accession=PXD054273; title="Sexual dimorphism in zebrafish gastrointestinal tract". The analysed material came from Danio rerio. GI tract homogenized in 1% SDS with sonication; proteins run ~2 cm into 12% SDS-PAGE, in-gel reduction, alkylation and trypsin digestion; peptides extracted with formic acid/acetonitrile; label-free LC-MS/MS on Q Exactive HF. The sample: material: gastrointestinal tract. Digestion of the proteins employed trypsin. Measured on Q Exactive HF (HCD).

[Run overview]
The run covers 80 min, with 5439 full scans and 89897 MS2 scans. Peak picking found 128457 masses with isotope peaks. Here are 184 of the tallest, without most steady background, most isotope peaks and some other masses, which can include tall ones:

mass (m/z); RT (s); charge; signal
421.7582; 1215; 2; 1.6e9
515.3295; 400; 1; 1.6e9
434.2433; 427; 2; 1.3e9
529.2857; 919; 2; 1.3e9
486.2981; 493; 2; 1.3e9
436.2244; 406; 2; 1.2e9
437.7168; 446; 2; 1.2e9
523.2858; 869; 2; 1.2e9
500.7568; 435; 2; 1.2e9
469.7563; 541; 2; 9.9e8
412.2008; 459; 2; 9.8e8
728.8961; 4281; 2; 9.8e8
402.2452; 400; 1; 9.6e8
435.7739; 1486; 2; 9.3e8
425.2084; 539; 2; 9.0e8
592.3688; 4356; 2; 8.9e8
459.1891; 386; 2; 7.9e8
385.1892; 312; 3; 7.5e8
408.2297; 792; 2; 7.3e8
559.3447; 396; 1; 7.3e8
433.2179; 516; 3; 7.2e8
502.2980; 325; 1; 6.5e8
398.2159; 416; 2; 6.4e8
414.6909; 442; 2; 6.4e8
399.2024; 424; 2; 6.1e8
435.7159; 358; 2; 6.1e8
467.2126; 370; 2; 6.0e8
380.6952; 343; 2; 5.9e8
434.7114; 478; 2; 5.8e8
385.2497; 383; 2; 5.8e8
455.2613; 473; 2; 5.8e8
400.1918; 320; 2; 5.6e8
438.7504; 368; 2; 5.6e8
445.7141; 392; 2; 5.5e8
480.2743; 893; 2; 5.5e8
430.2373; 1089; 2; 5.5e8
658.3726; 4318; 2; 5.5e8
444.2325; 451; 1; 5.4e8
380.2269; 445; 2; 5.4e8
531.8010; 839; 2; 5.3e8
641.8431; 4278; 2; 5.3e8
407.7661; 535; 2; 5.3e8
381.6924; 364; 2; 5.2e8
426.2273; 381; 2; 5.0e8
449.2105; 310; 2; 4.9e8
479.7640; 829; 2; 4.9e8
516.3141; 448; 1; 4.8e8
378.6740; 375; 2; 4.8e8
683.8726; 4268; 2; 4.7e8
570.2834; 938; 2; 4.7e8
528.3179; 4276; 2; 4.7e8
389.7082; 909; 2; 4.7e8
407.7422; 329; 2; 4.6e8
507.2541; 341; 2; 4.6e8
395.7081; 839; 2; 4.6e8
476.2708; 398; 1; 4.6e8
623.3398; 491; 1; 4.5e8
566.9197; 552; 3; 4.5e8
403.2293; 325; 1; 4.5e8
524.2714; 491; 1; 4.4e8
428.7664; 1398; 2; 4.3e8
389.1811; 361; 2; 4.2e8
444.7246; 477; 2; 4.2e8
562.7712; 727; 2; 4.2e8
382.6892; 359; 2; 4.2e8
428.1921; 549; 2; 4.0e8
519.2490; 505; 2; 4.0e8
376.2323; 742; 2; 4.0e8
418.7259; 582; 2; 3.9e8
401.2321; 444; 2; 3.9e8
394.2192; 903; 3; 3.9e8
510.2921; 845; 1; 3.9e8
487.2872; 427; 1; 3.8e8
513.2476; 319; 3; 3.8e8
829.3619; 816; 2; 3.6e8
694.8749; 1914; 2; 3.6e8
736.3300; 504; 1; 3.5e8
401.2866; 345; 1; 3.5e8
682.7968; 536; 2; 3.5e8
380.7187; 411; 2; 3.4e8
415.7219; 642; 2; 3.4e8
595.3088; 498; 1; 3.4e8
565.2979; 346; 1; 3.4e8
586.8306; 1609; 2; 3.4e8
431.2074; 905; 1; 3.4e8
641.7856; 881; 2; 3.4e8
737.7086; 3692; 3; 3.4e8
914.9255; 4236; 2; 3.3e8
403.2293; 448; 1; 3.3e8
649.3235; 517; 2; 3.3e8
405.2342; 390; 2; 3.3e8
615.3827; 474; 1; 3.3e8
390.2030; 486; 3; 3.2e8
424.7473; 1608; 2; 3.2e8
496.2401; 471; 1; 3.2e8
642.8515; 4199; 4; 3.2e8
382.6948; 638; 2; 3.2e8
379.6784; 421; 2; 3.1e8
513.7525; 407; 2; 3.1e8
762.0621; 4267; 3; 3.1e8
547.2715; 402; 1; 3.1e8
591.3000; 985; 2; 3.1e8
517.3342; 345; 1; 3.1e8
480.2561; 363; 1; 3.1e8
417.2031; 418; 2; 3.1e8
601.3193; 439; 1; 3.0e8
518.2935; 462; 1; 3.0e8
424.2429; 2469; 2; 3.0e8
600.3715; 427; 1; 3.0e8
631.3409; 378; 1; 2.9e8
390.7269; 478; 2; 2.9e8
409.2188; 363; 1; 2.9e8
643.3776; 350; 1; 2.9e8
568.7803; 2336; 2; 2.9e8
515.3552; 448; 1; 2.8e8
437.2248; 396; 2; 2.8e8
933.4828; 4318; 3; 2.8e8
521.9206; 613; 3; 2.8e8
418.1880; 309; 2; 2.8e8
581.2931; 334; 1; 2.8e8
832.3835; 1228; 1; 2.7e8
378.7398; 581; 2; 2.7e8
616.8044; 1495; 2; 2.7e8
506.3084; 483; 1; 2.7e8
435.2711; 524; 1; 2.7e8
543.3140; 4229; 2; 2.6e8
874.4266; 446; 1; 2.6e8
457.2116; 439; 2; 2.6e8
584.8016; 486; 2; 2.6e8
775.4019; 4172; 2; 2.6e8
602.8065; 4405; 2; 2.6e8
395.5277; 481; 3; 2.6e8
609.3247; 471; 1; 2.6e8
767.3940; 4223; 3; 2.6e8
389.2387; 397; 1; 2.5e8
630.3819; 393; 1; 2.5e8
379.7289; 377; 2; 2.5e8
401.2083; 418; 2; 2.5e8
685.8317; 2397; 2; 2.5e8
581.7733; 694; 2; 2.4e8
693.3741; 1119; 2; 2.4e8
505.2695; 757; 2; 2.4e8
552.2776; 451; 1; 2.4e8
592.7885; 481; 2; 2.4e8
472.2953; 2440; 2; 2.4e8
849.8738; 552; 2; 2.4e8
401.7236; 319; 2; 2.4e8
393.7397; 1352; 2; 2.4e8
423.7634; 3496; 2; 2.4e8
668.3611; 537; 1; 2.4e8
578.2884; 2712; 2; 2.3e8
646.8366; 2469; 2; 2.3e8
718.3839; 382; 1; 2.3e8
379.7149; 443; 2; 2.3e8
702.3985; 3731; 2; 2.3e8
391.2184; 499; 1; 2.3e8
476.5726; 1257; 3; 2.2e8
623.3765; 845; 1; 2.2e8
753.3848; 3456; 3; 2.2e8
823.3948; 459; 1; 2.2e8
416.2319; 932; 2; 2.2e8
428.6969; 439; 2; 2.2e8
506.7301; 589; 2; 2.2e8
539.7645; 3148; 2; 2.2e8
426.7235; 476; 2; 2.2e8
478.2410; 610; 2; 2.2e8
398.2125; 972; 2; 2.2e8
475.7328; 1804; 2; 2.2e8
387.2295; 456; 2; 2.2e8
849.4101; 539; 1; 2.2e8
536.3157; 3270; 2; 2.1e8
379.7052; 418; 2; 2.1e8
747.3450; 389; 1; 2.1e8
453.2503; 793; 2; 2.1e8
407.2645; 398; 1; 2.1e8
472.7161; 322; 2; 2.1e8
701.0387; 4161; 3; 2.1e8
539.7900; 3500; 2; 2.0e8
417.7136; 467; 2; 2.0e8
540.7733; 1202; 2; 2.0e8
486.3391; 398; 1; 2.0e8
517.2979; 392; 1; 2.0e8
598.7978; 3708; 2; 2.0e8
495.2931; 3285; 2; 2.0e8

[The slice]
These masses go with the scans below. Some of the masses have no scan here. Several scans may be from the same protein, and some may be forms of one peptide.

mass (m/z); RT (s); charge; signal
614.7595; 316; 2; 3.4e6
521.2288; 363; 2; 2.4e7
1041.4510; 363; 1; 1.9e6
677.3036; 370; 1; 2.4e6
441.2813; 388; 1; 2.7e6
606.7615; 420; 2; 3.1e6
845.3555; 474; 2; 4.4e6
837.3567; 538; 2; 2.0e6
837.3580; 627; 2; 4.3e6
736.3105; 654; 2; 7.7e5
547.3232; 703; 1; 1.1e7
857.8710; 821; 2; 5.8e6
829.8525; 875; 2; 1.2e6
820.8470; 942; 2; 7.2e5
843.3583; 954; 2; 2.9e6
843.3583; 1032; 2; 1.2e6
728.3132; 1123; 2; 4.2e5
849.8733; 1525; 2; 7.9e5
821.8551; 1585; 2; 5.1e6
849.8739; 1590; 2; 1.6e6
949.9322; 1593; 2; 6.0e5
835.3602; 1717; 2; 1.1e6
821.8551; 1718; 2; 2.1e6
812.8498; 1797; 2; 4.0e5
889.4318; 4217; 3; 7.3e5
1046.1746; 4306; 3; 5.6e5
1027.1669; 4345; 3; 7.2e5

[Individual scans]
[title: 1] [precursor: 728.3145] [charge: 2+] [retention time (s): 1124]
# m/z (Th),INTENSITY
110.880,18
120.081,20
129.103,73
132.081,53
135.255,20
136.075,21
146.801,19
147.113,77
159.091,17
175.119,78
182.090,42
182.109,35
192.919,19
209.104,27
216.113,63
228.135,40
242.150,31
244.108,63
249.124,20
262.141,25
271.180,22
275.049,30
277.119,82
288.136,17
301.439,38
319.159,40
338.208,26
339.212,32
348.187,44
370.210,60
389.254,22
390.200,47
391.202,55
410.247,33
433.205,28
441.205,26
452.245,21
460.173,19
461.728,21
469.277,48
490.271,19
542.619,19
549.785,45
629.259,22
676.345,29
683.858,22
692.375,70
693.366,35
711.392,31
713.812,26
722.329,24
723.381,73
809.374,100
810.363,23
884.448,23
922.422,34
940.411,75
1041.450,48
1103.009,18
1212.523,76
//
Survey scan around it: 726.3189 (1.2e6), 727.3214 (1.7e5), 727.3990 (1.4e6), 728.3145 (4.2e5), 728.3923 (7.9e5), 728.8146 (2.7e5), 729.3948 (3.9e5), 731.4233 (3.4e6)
Interpretation: GWGNTMSSTADSNK [near certain, 99%]
From: trypsin (prss59.1, F1R894)
Fragment ions:
| m/z | ion |
|---|---|
| 129.103 | y1-H2O |
| 147.113 | y1 |
| 159.091 | imm. W |
| 216.113 | a2 |
| 244.108 | b2 |
| 348.187 | y3 |
| 629.259 | b6-H2O |
| 722.329 | y7 |
| 809.374 | y8 |
| 940.411 | y9 |
| 1041.450 | y10 |
| 1212.523 | y12 |

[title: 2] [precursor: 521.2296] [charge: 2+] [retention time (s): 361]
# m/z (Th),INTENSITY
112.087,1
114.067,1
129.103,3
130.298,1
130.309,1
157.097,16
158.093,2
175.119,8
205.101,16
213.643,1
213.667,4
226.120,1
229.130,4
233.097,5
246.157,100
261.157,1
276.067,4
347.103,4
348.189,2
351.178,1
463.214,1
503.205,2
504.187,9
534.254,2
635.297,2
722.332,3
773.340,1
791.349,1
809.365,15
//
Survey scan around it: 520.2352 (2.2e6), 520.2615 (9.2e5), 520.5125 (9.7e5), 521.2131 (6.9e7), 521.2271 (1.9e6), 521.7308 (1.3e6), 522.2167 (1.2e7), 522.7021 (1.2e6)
Relative to scan 1, this peptide measures about 414.17 Da lighter. Recurring here: that scan's y3, y7 and y8.
Interpretation: TMSSTADSNK [near certain, 99%]
From: trypsin (prss59.1, F1R894)
Fragment ions:
| m/z | ion |
|---|---|
| 129.103 | y1-H2O |
| 205.101 | a2 |
| 233.097 | b2 |
| 261.157 | y2 |
| 348.189 | y3 |
| 463.214 | y4 |
| 534.254 | y5 |
| 635.297 | y6 |
| 722.332 | y7 |
| 791.349 | y8-H2O |
| 809.365 | y8 |

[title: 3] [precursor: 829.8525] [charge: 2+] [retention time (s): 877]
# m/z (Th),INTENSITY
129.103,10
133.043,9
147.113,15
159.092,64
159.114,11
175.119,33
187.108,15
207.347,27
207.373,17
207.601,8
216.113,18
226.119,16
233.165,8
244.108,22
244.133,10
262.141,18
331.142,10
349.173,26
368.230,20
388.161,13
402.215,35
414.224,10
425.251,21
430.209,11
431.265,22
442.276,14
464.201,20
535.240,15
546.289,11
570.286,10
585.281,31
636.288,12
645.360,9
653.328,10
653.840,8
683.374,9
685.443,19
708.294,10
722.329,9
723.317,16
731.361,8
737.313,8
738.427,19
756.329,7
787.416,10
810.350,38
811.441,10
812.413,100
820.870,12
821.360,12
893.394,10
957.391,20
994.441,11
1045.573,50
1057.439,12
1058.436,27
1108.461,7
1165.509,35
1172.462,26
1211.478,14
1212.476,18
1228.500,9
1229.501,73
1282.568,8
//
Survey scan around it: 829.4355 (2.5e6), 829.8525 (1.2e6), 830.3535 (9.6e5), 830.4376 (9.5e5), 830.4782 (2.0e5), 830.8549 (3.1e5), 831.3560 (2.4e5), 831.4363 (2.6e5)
Interpretation: VSGWGNTM(+15.99)SSTADSN(+0.98)K [near certain, 99%]
From: trypsin (prss59.1, F1R894)
Fragment ions:
| m/z | ion |
|---|---|
| 129.103 | y1-H2O |
| 147.113 | y1 |
| 159.092 | imm. W |
| 159.114 | a2 |
| 187.108 | b2 |
| 226.119 | b3-H2O |
| 244.133 | b3 |
| 262.141 | y2 |
| 331.142 | internal SGW |
| 349.173 | y3 |
| 388.161 | internal SGWG |
| 402.215 | a4 |
| 430.209 | b4 |
| 464.201 | y4 |
| 535.240 | y5 |
| 636.288 | y6 |
| 708.294 | y13^2+ |
| 723.317 | y7 |
| 810.350 | y8 |
| 893.394 | y9-CH4SO |
| 957.391 | y9 |
| 994.441 | y10-CH4SO |
| 1058.436 | y10 |
| 1165.509 | y12-CH4SO |
| 1211.478 | y12-H2O |
| 1212.476 | y12-NH3 |
| 1229.501 | y12 |

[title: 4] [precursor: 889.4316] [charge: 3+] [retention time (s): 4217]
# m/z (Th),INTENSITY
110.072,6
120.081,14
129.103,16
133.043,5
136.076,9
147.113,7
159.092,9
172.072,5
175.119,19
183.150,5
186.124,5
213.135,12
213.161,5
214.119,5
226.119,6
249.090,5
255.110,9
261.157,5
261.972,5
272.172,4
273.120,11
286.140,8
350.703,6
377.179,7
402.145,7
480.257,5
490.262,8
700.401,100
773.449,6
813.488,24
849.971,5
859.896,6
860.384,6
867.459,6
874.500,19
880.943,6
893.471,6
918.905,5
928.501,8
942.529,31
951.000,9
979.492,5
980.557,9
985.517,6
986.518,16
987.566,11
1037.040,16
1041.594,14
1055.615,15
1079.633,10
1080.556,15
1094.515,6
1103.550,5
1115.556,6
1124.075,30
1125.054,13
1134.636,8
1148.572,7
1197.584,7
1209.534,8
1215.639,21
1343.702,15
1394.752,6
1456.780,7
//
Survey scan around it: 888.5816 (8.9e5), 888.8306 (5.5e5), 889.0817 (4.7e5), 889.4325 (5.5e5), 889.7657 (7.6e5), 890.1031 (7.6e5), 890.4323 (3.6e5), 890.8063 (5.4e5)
Interpretation: GNTM(+15.99)SSTADSNKLQC(+57.02)LEIPILSDR [near certain, 99%]
From: trypsin (prss59.1, F1R894)
Fragment ions:
| m/z | ion |
|---|---|
| 133.043 | imm. C(cam) |
| 172.072 | b2 |
| 175.119 | y1 |
| 249.090 | internal TM(+15.99) |
| 255.110 | b3-H2O |
| 273.120 | b3 |
| 350.703 | y6^2+ |
| 377.179 | y3 |
| 402.145 | b4-H2O |
| 490.262 | y4 |
| 700.401 | y6 |
| 813.488 | y7 |
| 849.971 | y14^2+ |
| 893.471 | y15^2+ |
| 918.905 | b17-NH3^2+ |
| 942.529 | y8 |
| 951.000 | y16^2+ |
| 986.518 | y17^2+ |
| 1037.040 | y18^2+ |
| 1055.615 | y9 |
| 1080.556 | y19^2+ |
| 1115.556 | y20-NH3^2+ |
| 1124.075 | y20^2+ |
| 1197.584 | y21^2+ |
| 1215.639 | y10 |
| 1343.702 | y11 |
| 1456.780 | y12 |

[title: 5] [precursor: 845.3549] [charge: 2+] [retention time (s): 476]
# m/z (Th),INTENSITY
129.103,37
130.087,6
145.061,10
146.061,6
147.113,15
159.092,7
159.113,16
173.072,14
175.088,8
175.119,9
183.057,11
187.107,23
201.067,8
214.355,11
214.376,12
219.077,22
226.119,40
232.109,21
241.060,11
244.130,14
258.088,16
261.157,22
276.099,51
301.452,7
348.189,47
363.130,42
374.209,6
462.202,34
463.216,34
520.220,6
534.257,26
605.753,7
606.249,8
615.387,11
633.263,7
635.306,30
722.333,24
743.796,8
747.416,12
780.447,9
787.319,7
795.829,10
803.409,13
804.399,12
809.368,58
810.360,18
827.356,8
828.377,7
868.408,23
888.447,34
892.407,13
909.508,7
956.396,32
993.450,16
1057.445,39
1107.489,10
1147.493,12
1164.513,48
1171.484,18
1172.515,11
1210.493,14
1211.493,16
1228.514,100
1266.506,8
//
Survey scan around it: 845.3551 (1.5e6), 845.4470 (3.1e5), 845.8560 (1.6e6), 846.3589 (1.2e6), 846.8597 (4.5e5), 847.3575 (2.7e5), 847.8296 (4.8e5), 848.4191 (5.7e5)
Relative to scan 3, this peptide measures about 31.00 Da heavier. The peaks in common include scan 3's b2, b3 and y1.
Interpretation: VSGW(+31.99)GNTM(+15.99)SSTADSNK [very likely, 90%]
From: trypsin (prss59.1, F1R894)
Fragment ions:
| m/z | ion |
|---|---|
| 129.103 | y1-H2O |
| 130.087 | y1-NH3 |
| 145.061 | internal SG |
| 147.113 | y1 |
| 159.092 | imm. W |
| 159.113 | a2 |
| 187.107 | b2 |
| 226.119 | b3-H2O |
| 244.130 | b3 |
| 261.157 | y2 |
| 276.099 | internal GW(+31.99) |
| 348.189 | y3 |
| 363.130 | internal SGW(+31.99) |
| 462.202 | b4 |
| 463.216 | y4 |
| 520.220 | y10-H2O^2+ |
| 534.257 | y5 |
| 605.753 | y12-H2O^2+ |
| 606.249 | y12-NH3^2+ |
| 633.263 | b6 |
| 635.306 | y6 |
| 722.333 | y7 |
| 743.796 | y14-NH3^2+ |
| 787.319 | y15-NH3^2+ |
| 795.829 | y15^2+ |
| 809.368 | y8 |
| 892.407 | y9-CH4SO |
| 956.396 | y9 |
| 993.450 | y10-CH4SO |
| 1057.445 | y10 |
| 1107.489 | y11-CH4SO |
| 1164.513 | y12-CH4SO |
| 1171.484 | y11 |
| 1210.493 | y12-H2O |
| 1211.493 | y12-NH3 |
| 1228.514 | y12 |

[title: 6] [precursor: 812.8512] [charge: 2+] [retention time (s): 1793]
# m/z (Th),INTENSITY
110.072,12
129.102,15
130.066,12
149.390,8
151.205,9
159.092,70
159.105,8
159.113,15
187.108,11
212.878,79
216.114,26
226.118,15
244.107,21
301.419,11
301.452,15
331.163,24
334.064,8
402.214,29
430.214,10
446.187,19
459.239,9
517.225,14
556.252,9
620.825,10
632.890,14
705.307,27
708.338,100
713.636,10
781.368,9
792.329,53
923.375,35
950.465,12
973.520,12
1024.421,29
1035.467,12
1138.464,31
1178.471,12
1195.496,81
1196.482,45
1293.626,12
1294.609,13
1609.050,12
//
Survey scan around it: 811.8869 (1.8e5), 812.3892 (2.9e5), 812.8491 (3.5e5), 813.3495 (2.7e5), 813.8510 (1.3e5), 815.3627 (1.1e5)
Compared with scan 3, this peptide measures about 34.00 Da lighter. The peaks in common include that scan's b2 and b4. Shifted by that mass: that scan's y9 to 923.375, y10 to 1024.421, y12 to 1195.496.
Interpretation: VSGWGNTMSSTADSN(-17.03)K [toss-up, 60%]
From: trypsin (prss59.1, F1R894), if the peptide is right
Fragment ions:
| m/z | ion |
|---|---|
| 129.102 | y1-H2O |
| 159.092 | imm. W |
| 159.113 | a2 |
| 187.108 | b2 |
| 216.114 | internal GW-CO |
| 226.118 | b3-H2O |
| 244.107 | internal GW |
| 331.163 | y3 |
| 402.214 | a4 |
| 430.214 | b4 |
| 446.187 | y4 |
| 517.225 | y5 |
| 705.307 | y7 |
| 792.329 | y8 |
| 923.375 | y9 |
| 1024.421 | y10 |
| 1138.464 | y11 |
| 1178.471 | y12-NH3 |
| 1195.496 | y12 |

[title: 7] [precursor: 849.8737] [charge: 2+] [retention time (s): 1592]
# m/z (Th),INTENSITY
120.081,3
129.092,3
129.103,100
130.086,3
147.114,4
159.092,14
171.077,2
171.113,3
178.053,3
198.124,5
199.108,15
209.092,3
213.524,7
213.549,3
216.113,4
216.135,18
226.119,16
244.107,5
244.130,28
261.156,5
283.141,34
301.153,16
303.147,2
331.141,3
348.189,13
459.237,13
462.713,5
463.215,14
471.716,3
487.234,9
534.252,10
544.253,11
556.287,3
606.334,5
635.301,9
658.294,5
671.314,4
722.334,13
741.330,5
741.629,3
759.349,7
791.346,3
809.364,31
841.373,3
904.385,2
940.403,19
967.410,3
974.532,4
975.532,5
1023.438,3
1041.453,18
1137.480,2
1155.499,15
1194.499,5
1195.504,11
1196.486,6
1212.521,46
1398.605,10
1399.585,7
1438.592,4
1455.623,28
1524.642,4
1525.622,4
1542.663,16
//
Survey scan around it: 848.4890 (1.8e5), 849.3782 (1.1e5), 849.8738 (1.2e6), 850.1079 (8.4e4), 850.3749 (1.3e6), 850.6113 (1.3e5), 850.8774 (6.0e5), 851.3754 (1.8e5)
Compared with scan 1, the neutral mass is about 243.12 Da heavier. Shared peaks include scan 1's y1, y3, y7, y8, y9, y10 and y12. Shifted by that mass: that scan's b2 to 487.234 (b4 here).
Interpretation: (+57.02)-VSGWGNTMSSTADSNK [likely, 70%]
From: trypsin (prss59.1, F1R894), if the peptide is right
Fragment ions:
| m/z | ion |
|---|---|
| 129.103 | a1 |
| 130.086 | y1-NH3 |
| 147.114 | y1 |
| 159.092 | imm. W |
| 216.113 | internal GW-CO |
| 216.135 | a2 |
| 226.119 | b2-H2O |
| 244.107 | internal GW |
| 244.130 | b2 |
| 261.156 | y2 |
| 283.141 | b3-H2O |
| 301.153 | b3 |
| 331.141 | internal SGW |
| 348.189 | y3 |
| 459.237 | a4 |
| 463.215 | y4 |
| 487.234 | b4 |
| 534.252 | y5 |
| 544.253 | b5 |
| 635.301 | y6 |
| 658.294 | b6 |
| 722.334 | y7 |
| 741.330 | b7-H2O |
| 759.349 | b7 |
| 791.346 | y8-H2O |
| 809.364 | y8 |
| 841.373 | precursor-NH3^2+ |
| 940.403 | y9 |
| 1023.438 | y10-H2O |
| 1041.453 | y10 |
| 1137.480 | y11-H2O |
| 1155.499 | y11 |
| 1194.499 | y12-H2O |
| 1195.504 | y12-NH3 |
| 1212.521 | y12 |
| 1398.605 | y13 |
| 1438.592 | b14 |
| 1455.623 | y14 |
| 1524.642 | y15-H2O |
| 1525.622 | y15-NH3 |
| 1542.663 | y15 |

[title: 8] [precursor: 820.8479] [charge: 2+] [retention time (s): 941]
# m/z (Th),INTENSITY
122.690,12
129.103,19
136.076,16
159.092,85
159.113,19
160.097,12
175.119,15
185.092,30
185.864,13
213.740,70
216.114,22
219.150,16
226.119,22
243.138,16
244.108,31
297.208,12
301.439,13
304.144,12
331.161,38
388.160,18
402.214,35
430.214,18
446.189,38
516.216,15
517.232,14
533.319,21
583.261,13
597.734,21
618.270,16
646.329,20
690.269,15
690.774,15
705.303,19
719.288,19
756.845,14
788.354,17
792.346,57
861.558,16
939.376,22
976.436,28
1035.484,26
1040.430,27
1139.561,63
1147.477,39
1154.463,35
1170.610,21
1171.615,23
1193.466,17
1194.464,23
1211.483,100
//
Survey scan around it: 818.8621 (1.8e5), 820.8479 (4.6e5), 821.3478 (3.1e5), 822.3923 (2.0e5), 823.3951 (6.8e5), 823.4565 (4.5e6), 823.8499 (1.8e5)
Relative to scan 3, the neutral mass is about 18.01 Da lighter. The peaks in common include that scan's b4. Moved by the same mass: that scan's y3 to 331.161, y4 to 446.189, y5 to 517.232, y6 to 618.270, y7 to 705.303.
Interpretation: VSGWGNTM(+15.99)SSTADSN(-17.03)K [likely, 65%]
From: trypsin (prss59.1, F1R894), if the peptide is right
Fragment ions:
| m/z | ion |
|---|---|
| 129.103 | y1-H2O |
| 159.092 | imm. W |
| 159.113 | a2 |
| 160.097 | imm. W iso1 |
| 216.114 | internal GW-CO |
| 226.119 | b3-H2O |
| 244.108 | internal GW |
| 331.161 | y3 |
| 388.160 | y8-NH3^2+ |
| 402.214 | a4 |
| 430.214 | b4 |
| 446.189 | y4 |
| 517.232 | y5 |
| 583.261 | b6-H2O |
| 597.734 | y12-NH3^2+ |
| 618.270 | y6 |
| 690.269 | y13-H2O^2+ |
| 690.774 | y13-NH3^2+ |
| 705.303 | y7 |
| 719.288 | y14-NH3^2+ |
| 792.346 | y8 |
| 939.376 | y9 |
| 1040.430 | y10 |
| 1154.463 | y11 |
| 1193.466 | y12-H2O |
| 1194.464 | y12-NH3 |
| 1211.483 | y12 |

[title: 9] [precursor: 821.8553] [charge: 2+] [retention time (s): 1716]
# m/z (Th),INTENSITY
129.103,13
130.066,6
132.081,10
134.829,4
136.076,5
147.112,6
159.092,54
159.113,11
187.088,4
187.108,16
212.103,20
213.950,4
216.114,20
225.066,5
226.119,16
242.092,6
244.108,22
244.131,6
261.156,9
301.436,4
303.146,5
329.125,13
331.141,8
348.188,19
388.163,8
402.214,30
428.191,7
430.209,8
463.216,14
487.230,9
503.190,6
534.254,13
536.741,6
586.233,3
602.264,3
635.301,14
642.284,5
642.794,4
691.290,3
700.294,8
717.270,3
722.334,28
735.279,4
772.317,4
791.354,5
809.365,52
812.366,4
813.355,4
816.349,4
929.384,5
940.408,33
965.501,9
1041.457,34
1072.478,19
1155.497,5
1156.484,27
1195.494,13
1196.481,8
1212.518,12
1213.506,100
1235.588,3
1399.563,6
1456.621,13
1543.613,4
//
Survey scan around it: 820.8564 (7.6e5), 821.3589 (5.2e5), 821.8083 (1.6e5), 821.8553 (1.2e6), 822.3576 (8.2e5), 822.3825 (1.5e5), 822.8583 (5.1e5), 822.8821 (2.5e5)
Relative to scan 3, the neutral mass is about 15.99 Da lighter. Shared peaks include scan 3's b2, b3, b4 and y1. Moved by the same mass, divided by the ion's charge: that scan's y12 to 1213.506, y13^2+ to 700.294.
Interpretation: VSGWGN(+0.98)TMSSTADSNK [near certain, 99%]
From: trypsin (prss59.1, F1R894)
Fragment ions:
| m/z | ion |
|---|---|
| 129.103 | y1-H2O |
| 147.112 | y1 |
| 159.092 | imm. W |
| 159.113 | a2 |
| 187.108 | b2 |
| 216.114 | internal GW-CO |
| 226.119 | b3-H2O |
| 244.108 | internal GW |
| 244.131 | b3 |
| 261.156 | y2 |
| 331.141 | internal SGW |
| 348.188 | y3 |
| 388.163 | internal SGWG |
| 402.214 | a4 |
| 430.209 | b4 |
| 463.216 | y4 |
| 487.230 | b5 |
| 534.254 | y5 |
| 602.264 | b6 |
| 635.301 | y6 |
| 691.290 | y13-H2O^2+ |
| 700.294 | y13^2+ |
| 722.334 | y7 |
| 772.317 | y15^2+ |
| 791.354 | y8-H2O |
| 809.365 | y8 |
| 940.408 | y9 |
| 1041.457 | y10 |
| 1156.484 | y11 |
| 1195.494 | y12-H2O |
| 1196.481 | y12-NH3 |
| 1213.506 | y12 |
| 1399.563 | y13 |
| 1456.621 | y14 |

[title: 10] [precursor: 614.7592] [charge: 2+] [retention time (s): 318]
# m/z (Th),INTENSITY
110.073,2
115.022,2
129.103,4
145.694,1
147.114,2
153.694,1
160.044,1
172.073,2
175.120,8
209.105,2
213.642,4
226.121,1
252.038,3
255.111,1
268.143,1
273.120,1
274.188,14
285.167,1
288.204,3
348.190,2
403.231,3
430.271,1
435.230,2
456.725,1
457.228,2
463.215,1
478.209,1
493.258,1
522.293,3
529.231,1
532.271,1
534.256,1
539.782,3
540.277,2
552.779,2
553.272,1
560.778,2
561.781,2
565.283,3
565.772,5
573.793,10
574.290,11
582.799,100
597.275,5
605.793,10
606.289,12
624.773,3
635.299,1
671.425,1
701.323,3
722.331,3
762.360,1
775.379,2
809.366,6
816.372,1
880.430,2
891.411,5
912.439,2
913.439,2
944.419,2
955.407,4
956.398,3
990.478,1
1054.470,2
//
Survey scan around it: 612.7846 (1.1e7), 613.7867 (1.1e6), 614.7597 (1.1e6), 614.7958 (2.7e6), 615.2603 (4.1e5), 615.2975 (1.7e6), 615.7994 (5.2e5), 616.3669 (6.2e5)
Compared with scan 2, this peptide measures about 187.06 Da heavier. Shared peaks include scan 2's y3, y4, y5, y6, y7 and y8.
Interpretation: GNTM(+15.99)SSTADSNK [very likely, 90%]
From: trypsin (prss59.1, F1R894)
Fragment ions:
| m/z | ion |
|---|---|
| 129.103 | y1-H2O |
| 147.114 | y1 |
| 172.073 | b2 |
| 255.111 | b3-H2O |
| 273.120 | b3 |
| 348.190 | y3 |
| 463.215 | y4 |
| 529.231 | y10^2+ |
| 534.256 | y5 |
| 635.299 | y6 |
| 722.331 | y7 |
| 809.366 | y8 |
| 956.398 | y9 |

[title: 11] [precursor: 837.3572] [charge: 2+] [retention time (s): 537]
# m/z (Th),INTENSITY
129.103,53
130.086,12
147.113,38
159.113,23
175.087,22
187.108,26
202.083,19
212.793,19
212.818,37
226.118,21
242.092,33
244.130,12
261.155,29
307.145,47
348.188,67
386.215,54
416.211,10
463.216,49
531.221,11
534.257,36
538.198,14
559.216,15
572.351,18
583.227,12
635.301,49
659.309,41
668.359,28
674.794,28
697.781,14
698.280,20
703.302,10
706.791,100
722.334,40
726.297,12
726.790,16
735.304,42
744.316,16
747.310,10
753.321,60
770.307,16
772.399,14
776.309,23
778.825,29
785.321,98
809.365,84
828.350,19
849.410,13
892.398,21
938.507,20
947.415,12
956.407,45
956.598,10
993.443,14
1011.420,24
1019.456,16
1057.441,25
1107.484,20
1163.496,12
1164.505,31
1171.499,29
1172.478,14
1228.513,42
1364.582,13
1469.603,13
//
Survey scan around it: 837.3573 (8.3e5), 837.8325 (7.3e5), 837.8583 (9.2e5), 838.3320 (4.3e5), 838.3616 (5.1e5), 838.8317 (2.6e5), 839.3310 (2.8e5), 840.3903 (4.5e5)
Compared with scan 3, this peptide measures about 15.01 Da heavier. Recurring here: scan 3's b2, b3 and y1.
Interpretation: VSGW(+15.99)GNTM(+15.99)SSTADSNK [likely, 75%]
From: trypsin (prss59.1, F1R894), if the peptide is right
Fragment ions:
| m/z | ion |
|---|---|
| 129.103 | y1-H2O |
| 130.086 | y1-NH3 |
| 147.113 | y1 |
| 159.113 | a2 |
| 187.108 | b2 |
| 202.083 | internal SN |
| 226.118 | b3-H2O |
| 244.130 | b3 |
| 261.155 | y2 |
| 348.188 | y3 |
| 463.216 | y4 |
| 534.257 | y5 |
| 635.301 | y6 |
| 706.791 | y13-H2O^2+ |
| 722.334 | y7 |
| 735.304 | y14-H2O^2+ |
| 744.316 | y14^2+ |
| 778.825 | y15-H2O^2+ |
| 809.365 | y8 |
| 828.350 | precursor-H2O^2+ |
| 892.398 | y9-CH4SO |
| 956.407 | y9 |
| 1057.441 | y10 |
| 1171.499 | y11 |
| 1228.513 | y12 |
| 1469.603 | y14-H2O |

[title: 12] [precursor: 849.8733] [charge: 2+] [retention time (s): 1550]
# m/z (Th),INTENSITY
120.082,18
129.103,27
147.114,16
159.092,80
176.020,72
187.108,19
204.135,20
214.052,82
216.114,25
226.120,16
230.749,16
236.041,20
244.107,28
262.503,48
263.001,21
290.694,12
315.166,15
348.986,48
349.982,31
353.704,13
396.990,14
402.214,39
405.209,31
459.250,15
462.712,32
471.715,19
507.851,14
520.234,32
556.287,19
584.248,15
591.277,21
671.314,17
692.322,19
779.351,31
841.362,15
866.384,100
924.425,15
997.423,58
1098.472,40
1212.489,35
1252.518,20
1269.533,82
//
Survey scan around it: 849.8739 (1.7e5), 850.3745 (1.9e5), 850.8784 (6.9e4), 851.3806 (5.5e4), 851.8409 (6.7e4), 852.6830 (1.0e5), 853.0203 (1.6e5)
Interpretation: VSGWGNTMSSTADSNK(+57.02) [long shot, 25%] or VSGWGNTMSSTAD(+57.02)SNK [long shot, 15%]
From: trypsin (prss59.1, F1R894), if the peptide is right
Fragment ions (first sequence):
| m/z | ion |
|---|---|
| 159.092 | imm. W |
| 187.108 | b2 |
| 204.135 | y1 |
| 216.114 | internal GW-CO |
| 226.120 | b3-H2O |
| 244.107 | internal GW |
| 405.209 | y3 |
| 520.234 | y4 |
| 584.248 | b6-NH3 |
| 591.277 | y5 |
| 692.322 | y6 |
| 779.351 | y7 |
| 841.362 | precursor-NH3^2+ |
| 866.384 | y8 |
| 997.423 | y9 |
| 1098.472 | y10 |
| 1252.518 | y12-NH3 |
| 1269.533 | y12 |

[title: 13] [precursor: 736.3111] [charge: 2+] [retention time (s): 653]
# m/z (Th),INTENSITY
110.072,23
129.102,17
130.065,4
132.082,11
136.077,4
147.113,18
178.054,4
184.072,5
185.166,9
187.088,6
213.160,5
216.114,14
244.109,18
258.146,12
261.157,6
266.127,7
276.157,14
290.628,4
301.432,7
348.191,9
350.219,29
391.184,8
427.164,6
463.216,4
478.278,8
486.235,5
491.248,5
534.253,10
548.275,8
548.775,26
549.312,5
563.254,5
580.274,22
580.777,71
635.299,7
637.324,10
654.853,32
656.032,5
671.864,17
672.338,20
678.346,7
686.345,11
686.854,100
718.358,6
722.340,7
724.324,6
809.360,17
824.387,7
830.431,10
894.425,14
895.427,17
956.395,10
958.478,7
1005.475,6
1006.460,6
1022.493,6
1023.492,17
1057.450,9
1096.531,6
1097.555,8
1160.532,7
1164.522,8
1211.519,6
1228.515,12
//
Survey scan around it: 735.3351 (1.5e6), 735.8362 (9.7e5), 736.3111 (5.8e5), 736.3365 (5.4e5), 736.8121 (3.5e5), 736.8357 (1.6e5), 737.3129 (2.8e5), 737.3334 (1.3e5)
Relative to scan 1, the neutral mass is about 15.99 Da heavier. The peaks in common include that scan's b2, y1, y3, y7 and y8. Moved by the same mass: scan 1's y9 to 956.395, y10 to 1057.450, y12 to 1228.515.
Interpretation: GWGNTM(+15.99)SSTADSNK [near certain, 99%]
From: trypsin (prss59.1, F1R894)
Fragment ions:
| m/z | ion |
|---|---|
| 129.102 | y1-H2O |
| 147.113 | y1 |
| 216.114 | a2 |
| 244.109 | b2 |
| 261.157 | y2 |
| 348.191 | y3 |
| 463.216 | y4 |
| 534.253 | y5 |
| 635.299 | y6 |
| 722.340 | y7 |
| 809.360 | y8 |
| 956.395 | y9 |
| 1057.450 | y10 |
| 1164.522 | y12-CH4SO |
| 1228.515 | y12 |

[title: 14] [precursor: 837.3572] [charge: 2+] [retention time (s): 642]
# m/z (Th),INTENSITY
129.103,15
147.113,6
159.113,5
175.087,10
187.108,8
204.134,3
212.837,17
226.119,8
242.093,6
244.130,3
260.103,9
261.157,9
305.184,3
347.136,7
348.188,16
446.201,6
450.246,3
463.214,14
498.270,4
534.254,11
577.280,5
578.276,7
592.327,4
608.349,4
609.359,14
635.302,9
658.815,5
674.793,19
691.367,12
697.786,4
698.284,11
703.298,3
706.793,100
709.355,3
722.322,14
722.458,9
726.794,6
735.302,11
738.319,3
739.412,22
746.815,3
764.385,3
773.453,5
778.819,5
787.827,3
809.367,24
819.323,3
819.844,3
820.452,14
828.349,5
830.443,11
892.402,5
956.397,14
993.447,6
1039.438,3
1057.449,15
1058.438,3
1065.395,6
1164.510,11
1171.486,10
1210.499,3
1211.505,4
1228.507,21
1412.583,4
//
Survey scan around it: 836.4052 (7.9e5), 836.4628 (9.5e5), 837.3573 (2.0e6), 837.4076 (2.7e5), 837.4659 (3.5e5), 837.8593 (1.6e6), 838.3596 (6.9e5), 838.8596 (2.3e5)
Relative to scan 3, this peptide measures about 15.01 Da heavier. The peaks in common include scan 3's b2, b3 and y1.
Interpretation: VSGW(+15.99)GNTM(+15.99)SSTADSNK [likely, 75%]
From: trypsin (prss59.1, F1R894), if the peptide is right
Fragment ions:
| m/z | ion |
|---|---|
| 129.103 | y1-H2O |
| 147.113 | y1 |
| 159.113 | a2 |
| 187.108 | b2 |
| 226.119 | b3-H2O |
| 244.130 | b3 |
| 260.103 | internal GW(+15.99) |
| 261.157 | y2 |
| 347.136 | internal SGW(+15.99) |
| 348.188 | y3 |
| 446.201 | b4 |
| 463.214 | y4 |
| 534.254 | y5 |
| 635.302 | y6 |
| 706.793 | y13-H2O^2+ |
| 722.322 | y7 |
| 735.302 | y14-H2O^2+ |
| 778.819 | y15-H2O^2+ |
| 787.827 | y15^2+ |
| 809.367 | y8 |
| 828.349 | precursor-H2O^2+ |
| 892.402 | y9-CH4SO |
| 956.397 | y9 |
| 993.447 | y10-CH4SO |
| 1039.438 | y10-H2O |
| 1057.449 | y10 |
| 1164.510 | y12-CH4SO |
| 1171.486 | y11 |
| 1210.499 | y12-H2O |
| 1211.505 | b12 |
| 1228.507 | y12 |
| 1412.583 | y13-H2O |

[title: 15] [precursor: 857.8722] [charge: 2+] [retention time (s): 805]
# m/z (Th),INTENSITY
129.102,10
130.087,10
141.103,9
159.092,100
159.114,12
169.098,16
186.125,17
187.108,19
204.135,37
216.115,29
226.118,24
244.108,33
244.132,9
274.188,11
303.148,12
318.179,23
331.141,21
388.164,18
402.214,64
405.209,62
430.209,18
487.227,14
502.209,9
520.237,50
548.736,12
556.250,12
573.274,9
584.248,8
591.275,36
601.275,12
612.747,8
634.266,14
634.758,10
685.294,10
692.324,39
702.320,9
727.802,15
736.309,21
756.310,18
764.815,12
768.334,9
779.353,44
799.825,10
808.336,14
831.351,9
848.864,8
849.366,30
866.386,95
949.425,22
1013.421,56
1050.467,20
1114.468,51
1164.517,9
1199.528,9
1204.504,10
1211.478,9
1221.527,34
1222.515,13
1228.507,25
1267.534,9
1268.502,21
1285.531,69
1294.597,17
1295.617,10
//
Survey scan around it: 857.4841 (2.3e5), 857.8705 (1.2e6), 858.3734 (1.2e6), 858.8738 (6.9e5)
Interpretation: no confident match

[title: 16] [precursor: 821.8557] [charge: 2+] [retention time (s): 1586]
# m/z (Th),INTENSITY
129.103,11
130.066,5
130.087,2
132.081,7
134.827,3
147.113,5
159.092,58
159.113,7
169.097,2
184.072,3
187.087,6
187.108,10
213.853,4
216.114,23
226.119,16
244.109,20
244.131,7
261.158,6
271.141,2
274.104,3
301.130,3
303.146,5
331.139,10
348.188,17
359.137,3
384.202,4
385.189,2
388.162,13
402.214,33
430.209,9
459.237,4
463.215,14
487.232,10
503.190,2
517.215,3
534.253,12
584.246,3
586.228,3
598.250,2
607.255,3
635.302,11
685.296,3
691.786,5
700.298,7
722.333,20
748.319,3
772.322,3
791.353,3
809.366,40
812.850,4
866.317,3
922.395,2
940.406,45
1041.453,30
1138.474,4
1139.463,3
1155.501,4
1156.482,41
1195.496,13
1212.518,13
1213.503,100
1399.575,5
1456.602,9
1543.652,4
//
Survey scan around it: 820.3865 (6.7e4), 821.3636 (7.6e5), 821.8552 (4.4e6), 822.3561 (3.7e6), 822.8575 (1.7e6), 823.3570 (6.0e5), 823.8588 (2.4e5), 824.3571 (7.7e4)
Same precursor as scan 9, but 2 min earlier. Recurring here: that scan's y9, y10, y11, y12, y13, y13^2+, y14 and y15^2+.
Interpretation: VSGWGN(+0.98)TMSSTADSNK [near certain, 99%]
From: trypsin (prss59.1, F1R894)
Fragment ions:
| m/z | ion |
|---|---|
| 129.103 | y1-H2O |
| 130.087 | y1-NH3 |
| 147.113 | y1 |
| 159.092 | imm. W |
| 159.113 | a2 |
| 169.097 | b2-H2O |
| 187.108 | b2 |
| 216.114 | internal GW-CO |
| 226.119 | b3-H2O |
| 244.109 | internal GW |
| 244.131 | b3 |
| 261.158 | y2 |
| 274.104 | internal GN(+0.98)T |
| 301.130 | internal GWG |
| 331.139 | internal SGW |
| 348.188 | y3 |
| 359.137 | internal WGN(+0.98) |
| 388.162 | internal SGWG |
| 402.214 | a4 |
| 430.209 | b4 |
| 459.237 | a5 |
| 463.215 | y4 |
| 487.232 | b5 |
| 534.253 | y5 |
| 584.246 | b6-H2O |
| 598.250 | y12-H2O^2+ |
| 607.255 | y12^2+ |
| 635.302 | y6 |
| 685.296 | b7-H2O |
| 691.786 | y13-NH3^2+ |
| 700.298 | y13^2+ |
| 722.333 | y7 |
| 772.322 | y15^2+ |
| 791.353 | y8-H2O |
| 809.366 | y8 |
| 812.850 | precursor-H2O^2+ |
| 922.395 | y9-H2O |
| 940.406 | y9 |
| 1041.453 | y10 |
| 1138.474 | y11-H2O |
| 1139.463 | y11-NH3 |
| 1156.482 | y11 |
| 1195.496 | y12-H2O |
| 1213.503 | y12 |
| 1399.575 | y13 |
| 1456.602 | y14 |

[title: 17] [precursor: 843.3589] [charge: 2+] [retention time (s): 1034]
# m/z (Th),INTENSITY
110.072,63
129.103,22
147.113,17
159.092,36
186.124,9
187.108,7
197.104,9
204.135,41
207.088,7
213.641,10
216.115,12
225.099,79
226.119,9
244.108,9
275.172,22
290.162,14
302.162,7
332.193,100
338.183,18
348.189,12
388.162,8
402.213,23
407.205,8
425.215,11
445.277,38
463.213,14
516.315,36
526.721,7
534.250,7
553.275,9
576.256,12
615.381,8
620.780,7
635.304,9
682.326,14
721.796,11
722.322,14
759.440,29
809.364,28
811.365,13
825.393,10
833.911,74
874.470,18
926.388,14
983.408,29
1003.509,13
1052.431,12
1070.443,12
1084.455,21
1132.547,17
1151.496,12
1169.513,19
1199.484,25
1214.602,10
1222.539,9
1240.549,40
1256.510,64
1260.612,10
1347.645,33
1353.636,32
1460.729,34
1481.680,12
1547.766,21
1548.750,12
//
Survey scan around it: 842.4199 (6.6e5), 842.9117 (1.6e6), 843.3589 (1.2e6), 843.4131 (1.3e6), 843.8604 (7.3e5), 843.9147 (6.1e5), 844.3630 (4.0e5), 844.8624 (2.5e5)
Against scan 5, this peptide measures about 3.99 Da lighter. Shared peaks include scan 5's b2, y1, y3, y4, y5, y6 and y8.
Interpretation: VSGWGNT(+27.99)M(+15.99)SSTADSNK [likely, 80%]
From: trypsin (prss59.1, F1R894), if the peptide is right
Fragment ions:
| m/z | ion |
|---|---|
| 129.103 | y1-H2O |
| 147.113 | y1 |
| 159.092 | imm. W |
| 187.108 | b2 |
| 226.119 | b3-H2O |
| 348.189 | y3 |
| 463.213 | y4 |
| 534.250 | y5 |
| 635.304 | y6 |
| 721.796 | y13^2+ |
| 809.364 | y8 |
| 1199.484 | y11 |
| 1256.510 | y12 |

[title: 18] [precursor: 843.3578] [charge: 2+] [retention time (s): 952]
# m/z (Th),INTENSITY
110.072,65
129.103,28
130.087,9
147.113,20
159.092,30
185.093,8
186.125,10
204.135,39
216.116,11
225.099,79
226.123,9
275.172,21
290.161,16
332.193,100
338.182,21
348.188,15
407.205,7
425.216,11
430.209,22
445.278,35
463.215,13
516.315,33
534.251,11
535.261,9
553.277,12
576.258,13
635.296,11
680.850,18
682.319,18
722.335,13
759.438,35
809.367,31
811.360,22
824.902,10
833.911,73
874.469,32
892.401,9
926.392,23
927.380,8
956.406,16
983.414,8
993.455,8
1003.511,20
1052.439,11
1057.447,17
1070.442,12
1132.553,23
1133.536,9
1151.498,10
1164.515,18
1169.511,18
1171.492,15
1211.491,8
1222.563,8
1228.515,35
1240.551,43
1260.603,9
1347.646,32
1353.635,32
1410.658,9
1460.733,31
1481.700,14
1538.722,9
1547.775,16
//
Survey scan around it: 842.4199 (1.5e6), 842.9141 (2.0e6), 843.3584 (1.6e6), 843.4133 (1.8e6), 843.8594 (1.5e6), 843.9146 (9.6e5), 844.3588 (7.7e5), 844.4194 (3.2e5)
Compared with scan 5, this peptide measures about 3.99 Da lighter. Shared peaks include that scan's y5, y6, y7, y8, y9, y10, y11 and y12.
Interpretation: (+27.99)-VSGWGNTM(+15.99)SSTADSNK [likely, 65%] or VS(+27.99)GWGNTM(+15.99)SSTADSNK [long shot, 15%]
From: trypsin (prss59.1, F1R894), if the peptide is right
Fragment ions (first sequence):
| m/z | ion |
|---|---|
| 129.103 | y1-H2O |
| 130.087 | y1-NH3 |
| 147.113 | y1 |
| 159.092 | imm. W |
| 348.188 | y3 |
| 463.215 | y4 |
| 534.251 | y5 |
| 635.296 | y6 |
| 722.335 | y7 |
| 809.367 | y8 |
| 811.360 | precursor-CH4SO^2+ |
| 892.401 | y9-CH4SO |
| 956.406 | y9 |
| 993.455 | y10-CH4SO |
| 1057.447 | y10 |
| 1164.515 | y12-CH4SO |
| 1171.492 | y11 |
| 1211.491 | y12-NH3 |
| 1228.515 | y12 |

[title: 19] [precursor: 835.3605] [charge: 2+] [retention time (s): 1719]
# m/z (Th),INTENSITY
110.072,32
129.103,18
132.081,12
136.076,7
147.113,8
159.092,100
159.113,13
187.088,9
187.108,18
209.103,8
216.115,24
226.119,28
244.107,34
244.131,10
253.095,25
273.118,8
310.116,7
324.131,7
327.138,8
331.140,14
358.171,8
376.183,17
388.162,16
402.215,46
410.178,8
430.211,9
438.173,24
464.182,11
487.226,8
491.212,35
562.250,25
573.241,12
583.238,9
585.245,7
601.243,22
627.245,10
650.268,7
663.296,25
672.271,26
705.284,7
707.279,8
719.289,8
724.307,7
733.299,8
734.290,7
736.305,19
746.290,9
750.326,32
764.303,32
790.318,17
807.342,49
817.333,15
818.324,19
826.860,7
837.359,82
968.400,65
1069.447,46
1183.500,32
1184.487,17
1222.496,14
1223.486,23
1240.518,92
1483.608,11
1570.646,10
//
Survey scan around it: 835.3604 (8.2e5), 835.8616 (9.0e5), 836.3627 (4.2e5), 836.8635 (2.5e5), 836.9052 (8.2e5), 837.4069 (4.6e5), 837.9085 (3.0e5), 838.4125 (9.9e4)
Against scan 16, the neutral mass is about 27.01 Da heavier. The peaks in common include that scan's b2, b3, b4, b5 and y1. Moved by the same mass: scan 16's y11 to 1183.500, y12 to 1240.518, y14 to 1483.608.
Interpretation: VSGWGNTMSSTADS(+27.99)NK [very likely, 90%]
From: trypsin (prss59.1, F1R894)
Fragment ions:
| m/z | ion |
|---|---|
| 129.103 | y1-H2O |
| 147.113 | y1 |
| 159.092 | imm. W |
| 159.113 | a2 |
| 187.108 | b2 |
| 216.115 | internal GW-CO |
| 226.119 | b3-H2O |
| 244.107 | internal GW |
| 244.131 | b3 |
| 273.118 | internal GNT |
| 331.140 | internal SGW |
| 358.171 | y3-H2O |
| 376.183 | y3 |
| 388.162 | internal SGWG |
| 402.215 | a4 |
| 410.178 | y8-H2O^2+ |
| 430.211 | b4 |
| 487.226 | b5 |
| 491.212 | y4 |
| 562.250 | y5 |
| 583.238 | y11-H2O^2+ |
| 663.296 | y6 |
| 705.284 | y13-NH3^2+ |
| 733.299 | y7-NH3 |
| 750.326 | y7 |
| 826.860 | precursor-NH3^2+ |
| 837.359 | y8 |
| 968.400 | y9 |
| 1069.447 | y10 |
| 1183.500 | y11 |
| 1222.496 | y12-H2O |
| 1223.486 | y12-NH3 |
| 1240.518 | y12 |
| 1483.608 | y14 |
| 1570.646 | y15 |

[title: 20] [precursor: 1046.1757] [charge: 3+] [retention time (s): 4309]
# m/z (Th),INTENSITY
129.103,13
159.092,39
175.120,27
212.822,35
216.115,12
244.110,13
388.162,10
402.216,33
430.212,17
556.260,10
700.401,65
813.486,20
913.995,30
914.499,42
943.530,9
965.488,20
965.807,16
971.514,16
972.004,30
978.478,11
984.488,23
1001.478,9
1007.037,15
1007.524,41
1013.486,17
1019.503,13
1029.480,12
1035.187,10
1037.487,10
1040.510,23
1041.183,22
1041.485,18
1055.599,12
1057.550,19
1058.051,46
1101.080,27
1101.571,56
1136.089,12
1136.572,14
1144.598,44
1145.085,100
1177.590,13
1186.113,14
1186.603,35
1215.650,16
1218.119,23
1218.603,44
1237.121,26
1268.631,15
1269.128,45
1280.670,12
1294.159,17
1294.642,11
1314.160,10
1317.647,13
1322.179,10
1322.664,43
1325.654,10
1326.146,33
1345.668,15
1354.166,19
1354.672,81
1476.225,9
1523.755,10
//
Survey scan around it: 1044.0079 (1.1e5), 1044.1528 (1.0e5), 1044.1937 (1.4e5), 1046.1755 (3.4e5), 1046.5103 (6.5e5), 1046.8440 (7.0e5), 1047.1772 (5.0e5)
Interpretation: VSGWGNTMSSTADSNK(+57.02)LQC(+57.02)LEIPILSDR [long shot, 15%] or VSGWGNTMSSTAD(+57.02)SNKLQC(+57.02)LEIPILSDR [long shot, 15%] or VSGWGNTM(+57.02)SSTADSNKLQC(+57.02)LEIPILSDR [long shot, 5%]
From: trypsin (prss59.1, F1R894), if the peptide is right
Fragment ions (first sequence):
| m/z | ion |
|---|---|
| 159.092 | imm. W |
| 175.120 | y1 |
| 402.216 | a4 |
| 430.212 | b4 |
| 700.401 | y6 |
| 813.486 | y7 |
| 1040.510 | precursor-NH3^3+ |
| 1055.599 | y9 |
| 1215.650 | y10 |
| 1218.119 | y21^2+ |
| 1268.631 | y22^2+ |
| 1325.654 | y23^2+ |
| 1345.668 | y24-NH3^2+ |
| 1354.166 | y24^2+ |

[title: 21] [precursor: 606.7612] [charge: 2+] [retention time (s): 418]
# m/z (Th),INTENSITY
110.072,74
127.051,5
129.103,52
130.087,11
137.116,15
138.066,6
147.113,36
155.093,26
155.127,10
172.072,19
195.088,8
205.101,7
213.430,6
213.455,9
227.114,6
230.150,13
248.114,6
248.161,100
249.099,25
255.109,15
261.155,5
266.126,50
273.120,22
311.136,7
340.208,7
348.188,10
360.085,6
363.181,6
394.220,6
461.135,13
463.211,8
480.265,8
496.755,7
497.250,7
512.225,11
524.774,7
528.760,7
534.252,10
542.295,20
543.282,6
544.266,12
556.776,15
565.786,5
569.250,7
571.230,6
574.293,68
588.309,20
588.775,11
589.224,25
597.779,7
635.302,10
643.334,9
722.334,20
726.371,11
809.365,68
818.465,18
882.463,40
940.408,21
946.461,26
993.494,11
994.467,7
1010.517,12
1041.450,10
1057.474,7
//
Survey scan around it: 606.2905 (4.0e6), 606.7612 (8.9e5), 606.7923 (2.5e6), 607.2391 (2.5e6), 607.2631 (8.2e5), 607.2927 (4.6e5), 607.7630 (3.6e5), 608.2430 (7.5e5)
Against scan 10, the neutral mass is about 16.00 Da lighter. Shared peaks include scan 10's b3, y1, y3, y4, y5, y6, y7 and y8. Shifted by that mass: scan 10's y9 to 940.408.
Interpretation: GNTMSSTADSNK [near certain, 99%]
From: trypsin (prss59.1, F1R894)
Fragment ions:
| m/z | ion |
|---|---|
| 129.103 | y1-H2O |
| 130.087 | y1-NH3 |
| 147.113 | y1 |
| 172.072 | b2 |
| 255.109 | b3-H2O |
| 261.155 | y2 |
| 273.120 | b3 |
| 348.188 | y3 |
| 463.211 | y4 |
| 512.225 | y10-H2O^2+ |
| 534.252 | y5 |
| 569.250 | y11-H2O^2+ |
| 635.302 | y6 |
| 722.334 | y7 |
| 809.365 | y8 |
| 940.408 | y9 |
| 1041.450 | y10 |

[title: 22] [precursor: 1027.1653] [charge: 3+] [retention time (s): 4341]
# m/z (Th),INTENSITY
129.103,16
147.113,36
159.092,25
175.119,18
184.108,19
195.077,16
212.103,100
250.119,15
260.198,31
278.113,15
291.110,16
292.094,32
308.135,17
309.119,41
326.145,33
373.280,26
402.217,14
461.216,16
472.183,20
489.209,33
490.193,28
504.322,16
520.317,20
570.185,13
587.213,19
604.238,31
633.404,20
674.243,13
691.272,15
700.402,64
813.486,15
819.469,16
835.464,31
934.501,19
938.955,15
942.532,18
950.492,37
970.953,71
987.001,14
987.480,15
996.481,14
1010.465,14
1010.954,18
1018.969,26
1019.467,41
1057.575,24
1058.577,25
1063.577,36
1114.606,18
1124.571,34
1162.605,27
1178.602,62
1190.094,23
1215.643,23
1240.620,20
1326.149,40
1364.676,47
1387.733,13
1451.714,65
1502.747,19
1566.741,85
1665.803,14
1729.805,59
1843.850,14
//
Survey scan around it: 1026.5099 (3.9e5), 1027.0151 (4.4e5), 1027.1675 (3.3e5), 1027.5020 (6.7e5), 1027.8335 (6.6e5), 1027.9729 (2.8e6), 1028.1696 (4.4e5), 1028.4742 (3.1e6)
Compared with scan 4, the neutral mass is about 413.20 Da heavier. Shared peaks include scan 4's y1, y6, y7, y8 and y10.
Interpretation: VSGWGNTMSSTADSNKLQC(+57.02)LEIPILSDR [toss-up, 60%]
From: trypsin (prss59.1, F1R894), if the peptide is right
Fragment ions:
| m/z | ion |
|---|---|
| 159.092 | imm. W |
| 175.119 | y1 |
| 700.402 | y6 |
| 813.486 | y7 |
| 942.532 | y8 |
| 1215.643 | y10 |
Further peaks fit a co-eluting peptide: NPNYDSWDLDSDIM(+15.99)LIK [z=2] - y1 147.113, b2 212.103, y2 260.198, b3 326.145, y3 373.280, b4 489.209, y4 520.317, b5 604.238, y5 633.404, b6 691.272, y7 835.464, y8 950.492, y9 1063.577, y10 1178.602, y11 1364.676, y12 1451.714, y13 1566.741, y14 1729.805, y15 1843.850

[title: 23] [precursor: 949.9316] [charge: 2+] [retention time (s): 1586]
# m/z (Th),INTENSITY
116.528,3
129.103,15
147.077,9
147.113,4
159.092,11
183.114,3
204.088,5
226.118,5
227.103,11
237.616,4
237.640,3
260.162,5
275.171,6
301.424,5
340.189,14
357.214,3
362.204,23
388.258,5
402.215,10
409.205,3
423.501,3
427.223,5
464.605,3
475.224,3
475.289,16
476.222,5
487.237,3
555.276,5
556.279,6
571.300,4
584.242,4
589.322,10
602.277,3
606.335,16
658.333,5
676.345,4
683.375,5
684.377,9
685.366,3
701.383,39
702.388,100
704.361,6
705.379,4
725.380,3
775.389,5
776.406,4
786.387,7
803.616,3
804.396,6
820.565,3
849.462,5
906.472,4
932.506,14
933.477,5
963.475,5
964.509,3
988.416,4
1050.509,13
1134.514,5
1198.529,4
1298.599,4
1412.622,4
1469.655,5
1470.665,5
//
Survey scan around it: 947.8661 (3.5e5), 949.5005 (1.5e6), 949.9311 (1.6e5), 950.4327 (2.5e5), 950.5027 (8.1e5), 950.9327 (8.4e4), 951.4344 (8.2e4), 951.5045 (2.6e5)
Relative to scan 3, this peptide measures about 240.16 Da heavier. Moved by the same mass: that scan's y3 to 589.322 (y5 here), y4 to 704.361 (y6 here), y5 to 775.389 (y7 here), y7 to 963.475 (y9 here), y8 to 1050.509 (y10 here).
Interpretation: VSGWGNTM(+15.99)SSTADSNKLQ [near certain, 99%]
From: trypsin (prss59.1, F1R894)
Fragment ions:
| m/z | ion |
|---|---|
| 147.077 | y1 |
| 159.092 | imm. W |
| 226.118 | b3-H2O |
| 260.162 | y2 |
| 388.258 | y3 |
| 487.237 | b5 |
| 584.242 | b6-NH3 |
| 589.322 | y5 |
| 704.361 | y6 |
| 775.389 | y7 |
| 963.475 | y9 |
| 1050.509 | y10 |
| 1298.599 | y12 |
| 1412.622 | y13 |
| 1469.655 | y14 |
| 1470.665 | y14 iso1 |

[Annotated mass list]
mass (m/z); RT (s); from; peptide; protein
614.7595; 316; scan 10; GNTM(+15.99)SSTADSNK; prss59.1
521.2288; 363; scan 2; TMSSTADSNK; prss59.1
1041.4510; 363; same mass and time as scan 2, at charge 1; TMSSTADSNK; prss59.1
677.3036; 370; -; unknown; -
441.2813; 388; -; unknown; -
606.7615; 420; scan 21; GNTMSSTADSNK; prss59.1
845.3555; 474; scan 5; VSGW(+31.99)GNTM(+15.99)SSTADSNK; prss59.1
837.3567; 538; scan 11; VSGW(+15.99)GNTM(+15.99)SSTADSNK (uncertain); prss59.1, if the peptide is right
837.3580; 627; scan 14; VSGW(+15.99)GNTM(+15.99)SSTADSNK (uncertain); prss59.1, if the peptide is right
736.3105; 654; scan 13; GWGNTM(+15.99)SSTADSNK; prss59.1
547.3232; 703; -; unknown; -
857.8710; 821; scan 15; unknown; -
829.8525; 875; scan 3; VSGWGNTM(+15.99)SSTADSN(+0.98)K; prss59.1
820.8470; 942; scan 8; VSGWGNTM(+15.99)SSTADSN(-17.03)K (uncertain); prss59.1, if the peptide is right
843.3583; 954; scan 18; (+27.99)-VSGWGNTM(+15.99)SSTADSNK (uncertain); prss59.1, if the peptide is right
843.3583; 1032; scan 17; VSGWGNT(+27.99)M(+15.99)SSTADSNK (uncertain); prss59.1, if the peptide is right
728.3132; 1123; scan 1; GWGNTMSSTADSNK; prss59.1
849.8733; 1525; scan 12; VSGWGNTMSSTADSNK(+57.02) (only a guess); prss59.1, if the peptide is right
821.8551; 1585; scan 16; VSGWGN(+0.98)TMSSTADSNK; prss59.1
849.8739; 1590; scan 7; (+57.02)-VSGWGNTMSSTADSNK (uncertain); prss59.1, if the peptide is right
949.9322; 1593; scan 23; VSGWGNTM(+15.99)SSTADSNKLQ; prss59.1
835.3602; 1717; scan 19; VSGWGNTMSSTADS(+27.99)NK; prss59.1
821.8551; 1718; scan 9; VSGWGN(+0.98)TMSSTADSNK; prss59.1
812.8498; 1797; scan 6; VSGWGNTMSSTADSN(-17.03)K (uncertain); prss59.1, if the peptide is right
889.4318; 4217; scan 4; GNTM(+15.99)SSTADSNKLQC(+57.02)LEIPILSDR; prss59.1
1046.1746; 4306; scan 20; VSGWGNTMSSTADSNK(+57.02)LQC(+57.02)LEIPILSDR (only a guess); prss59.1, if the peptide is right
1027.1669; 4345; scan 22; VSGWGNTMSSTADSNKLQC(+57.02)LEIPILSDR (uncertain); prss59.1, if the peptide is right

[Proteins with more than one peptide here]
- Scans 1, 2, 3, 4, 5, 9, 10, 13, 16, 19, 21 and 23: 6 peptides of trypsin (prss59.1, F1R894). These scans cover residues 138-165 of its 242 residues. Scans 6, 7, 8, 11, 12, 14, 17, 18, 20 and 22 may belong here too.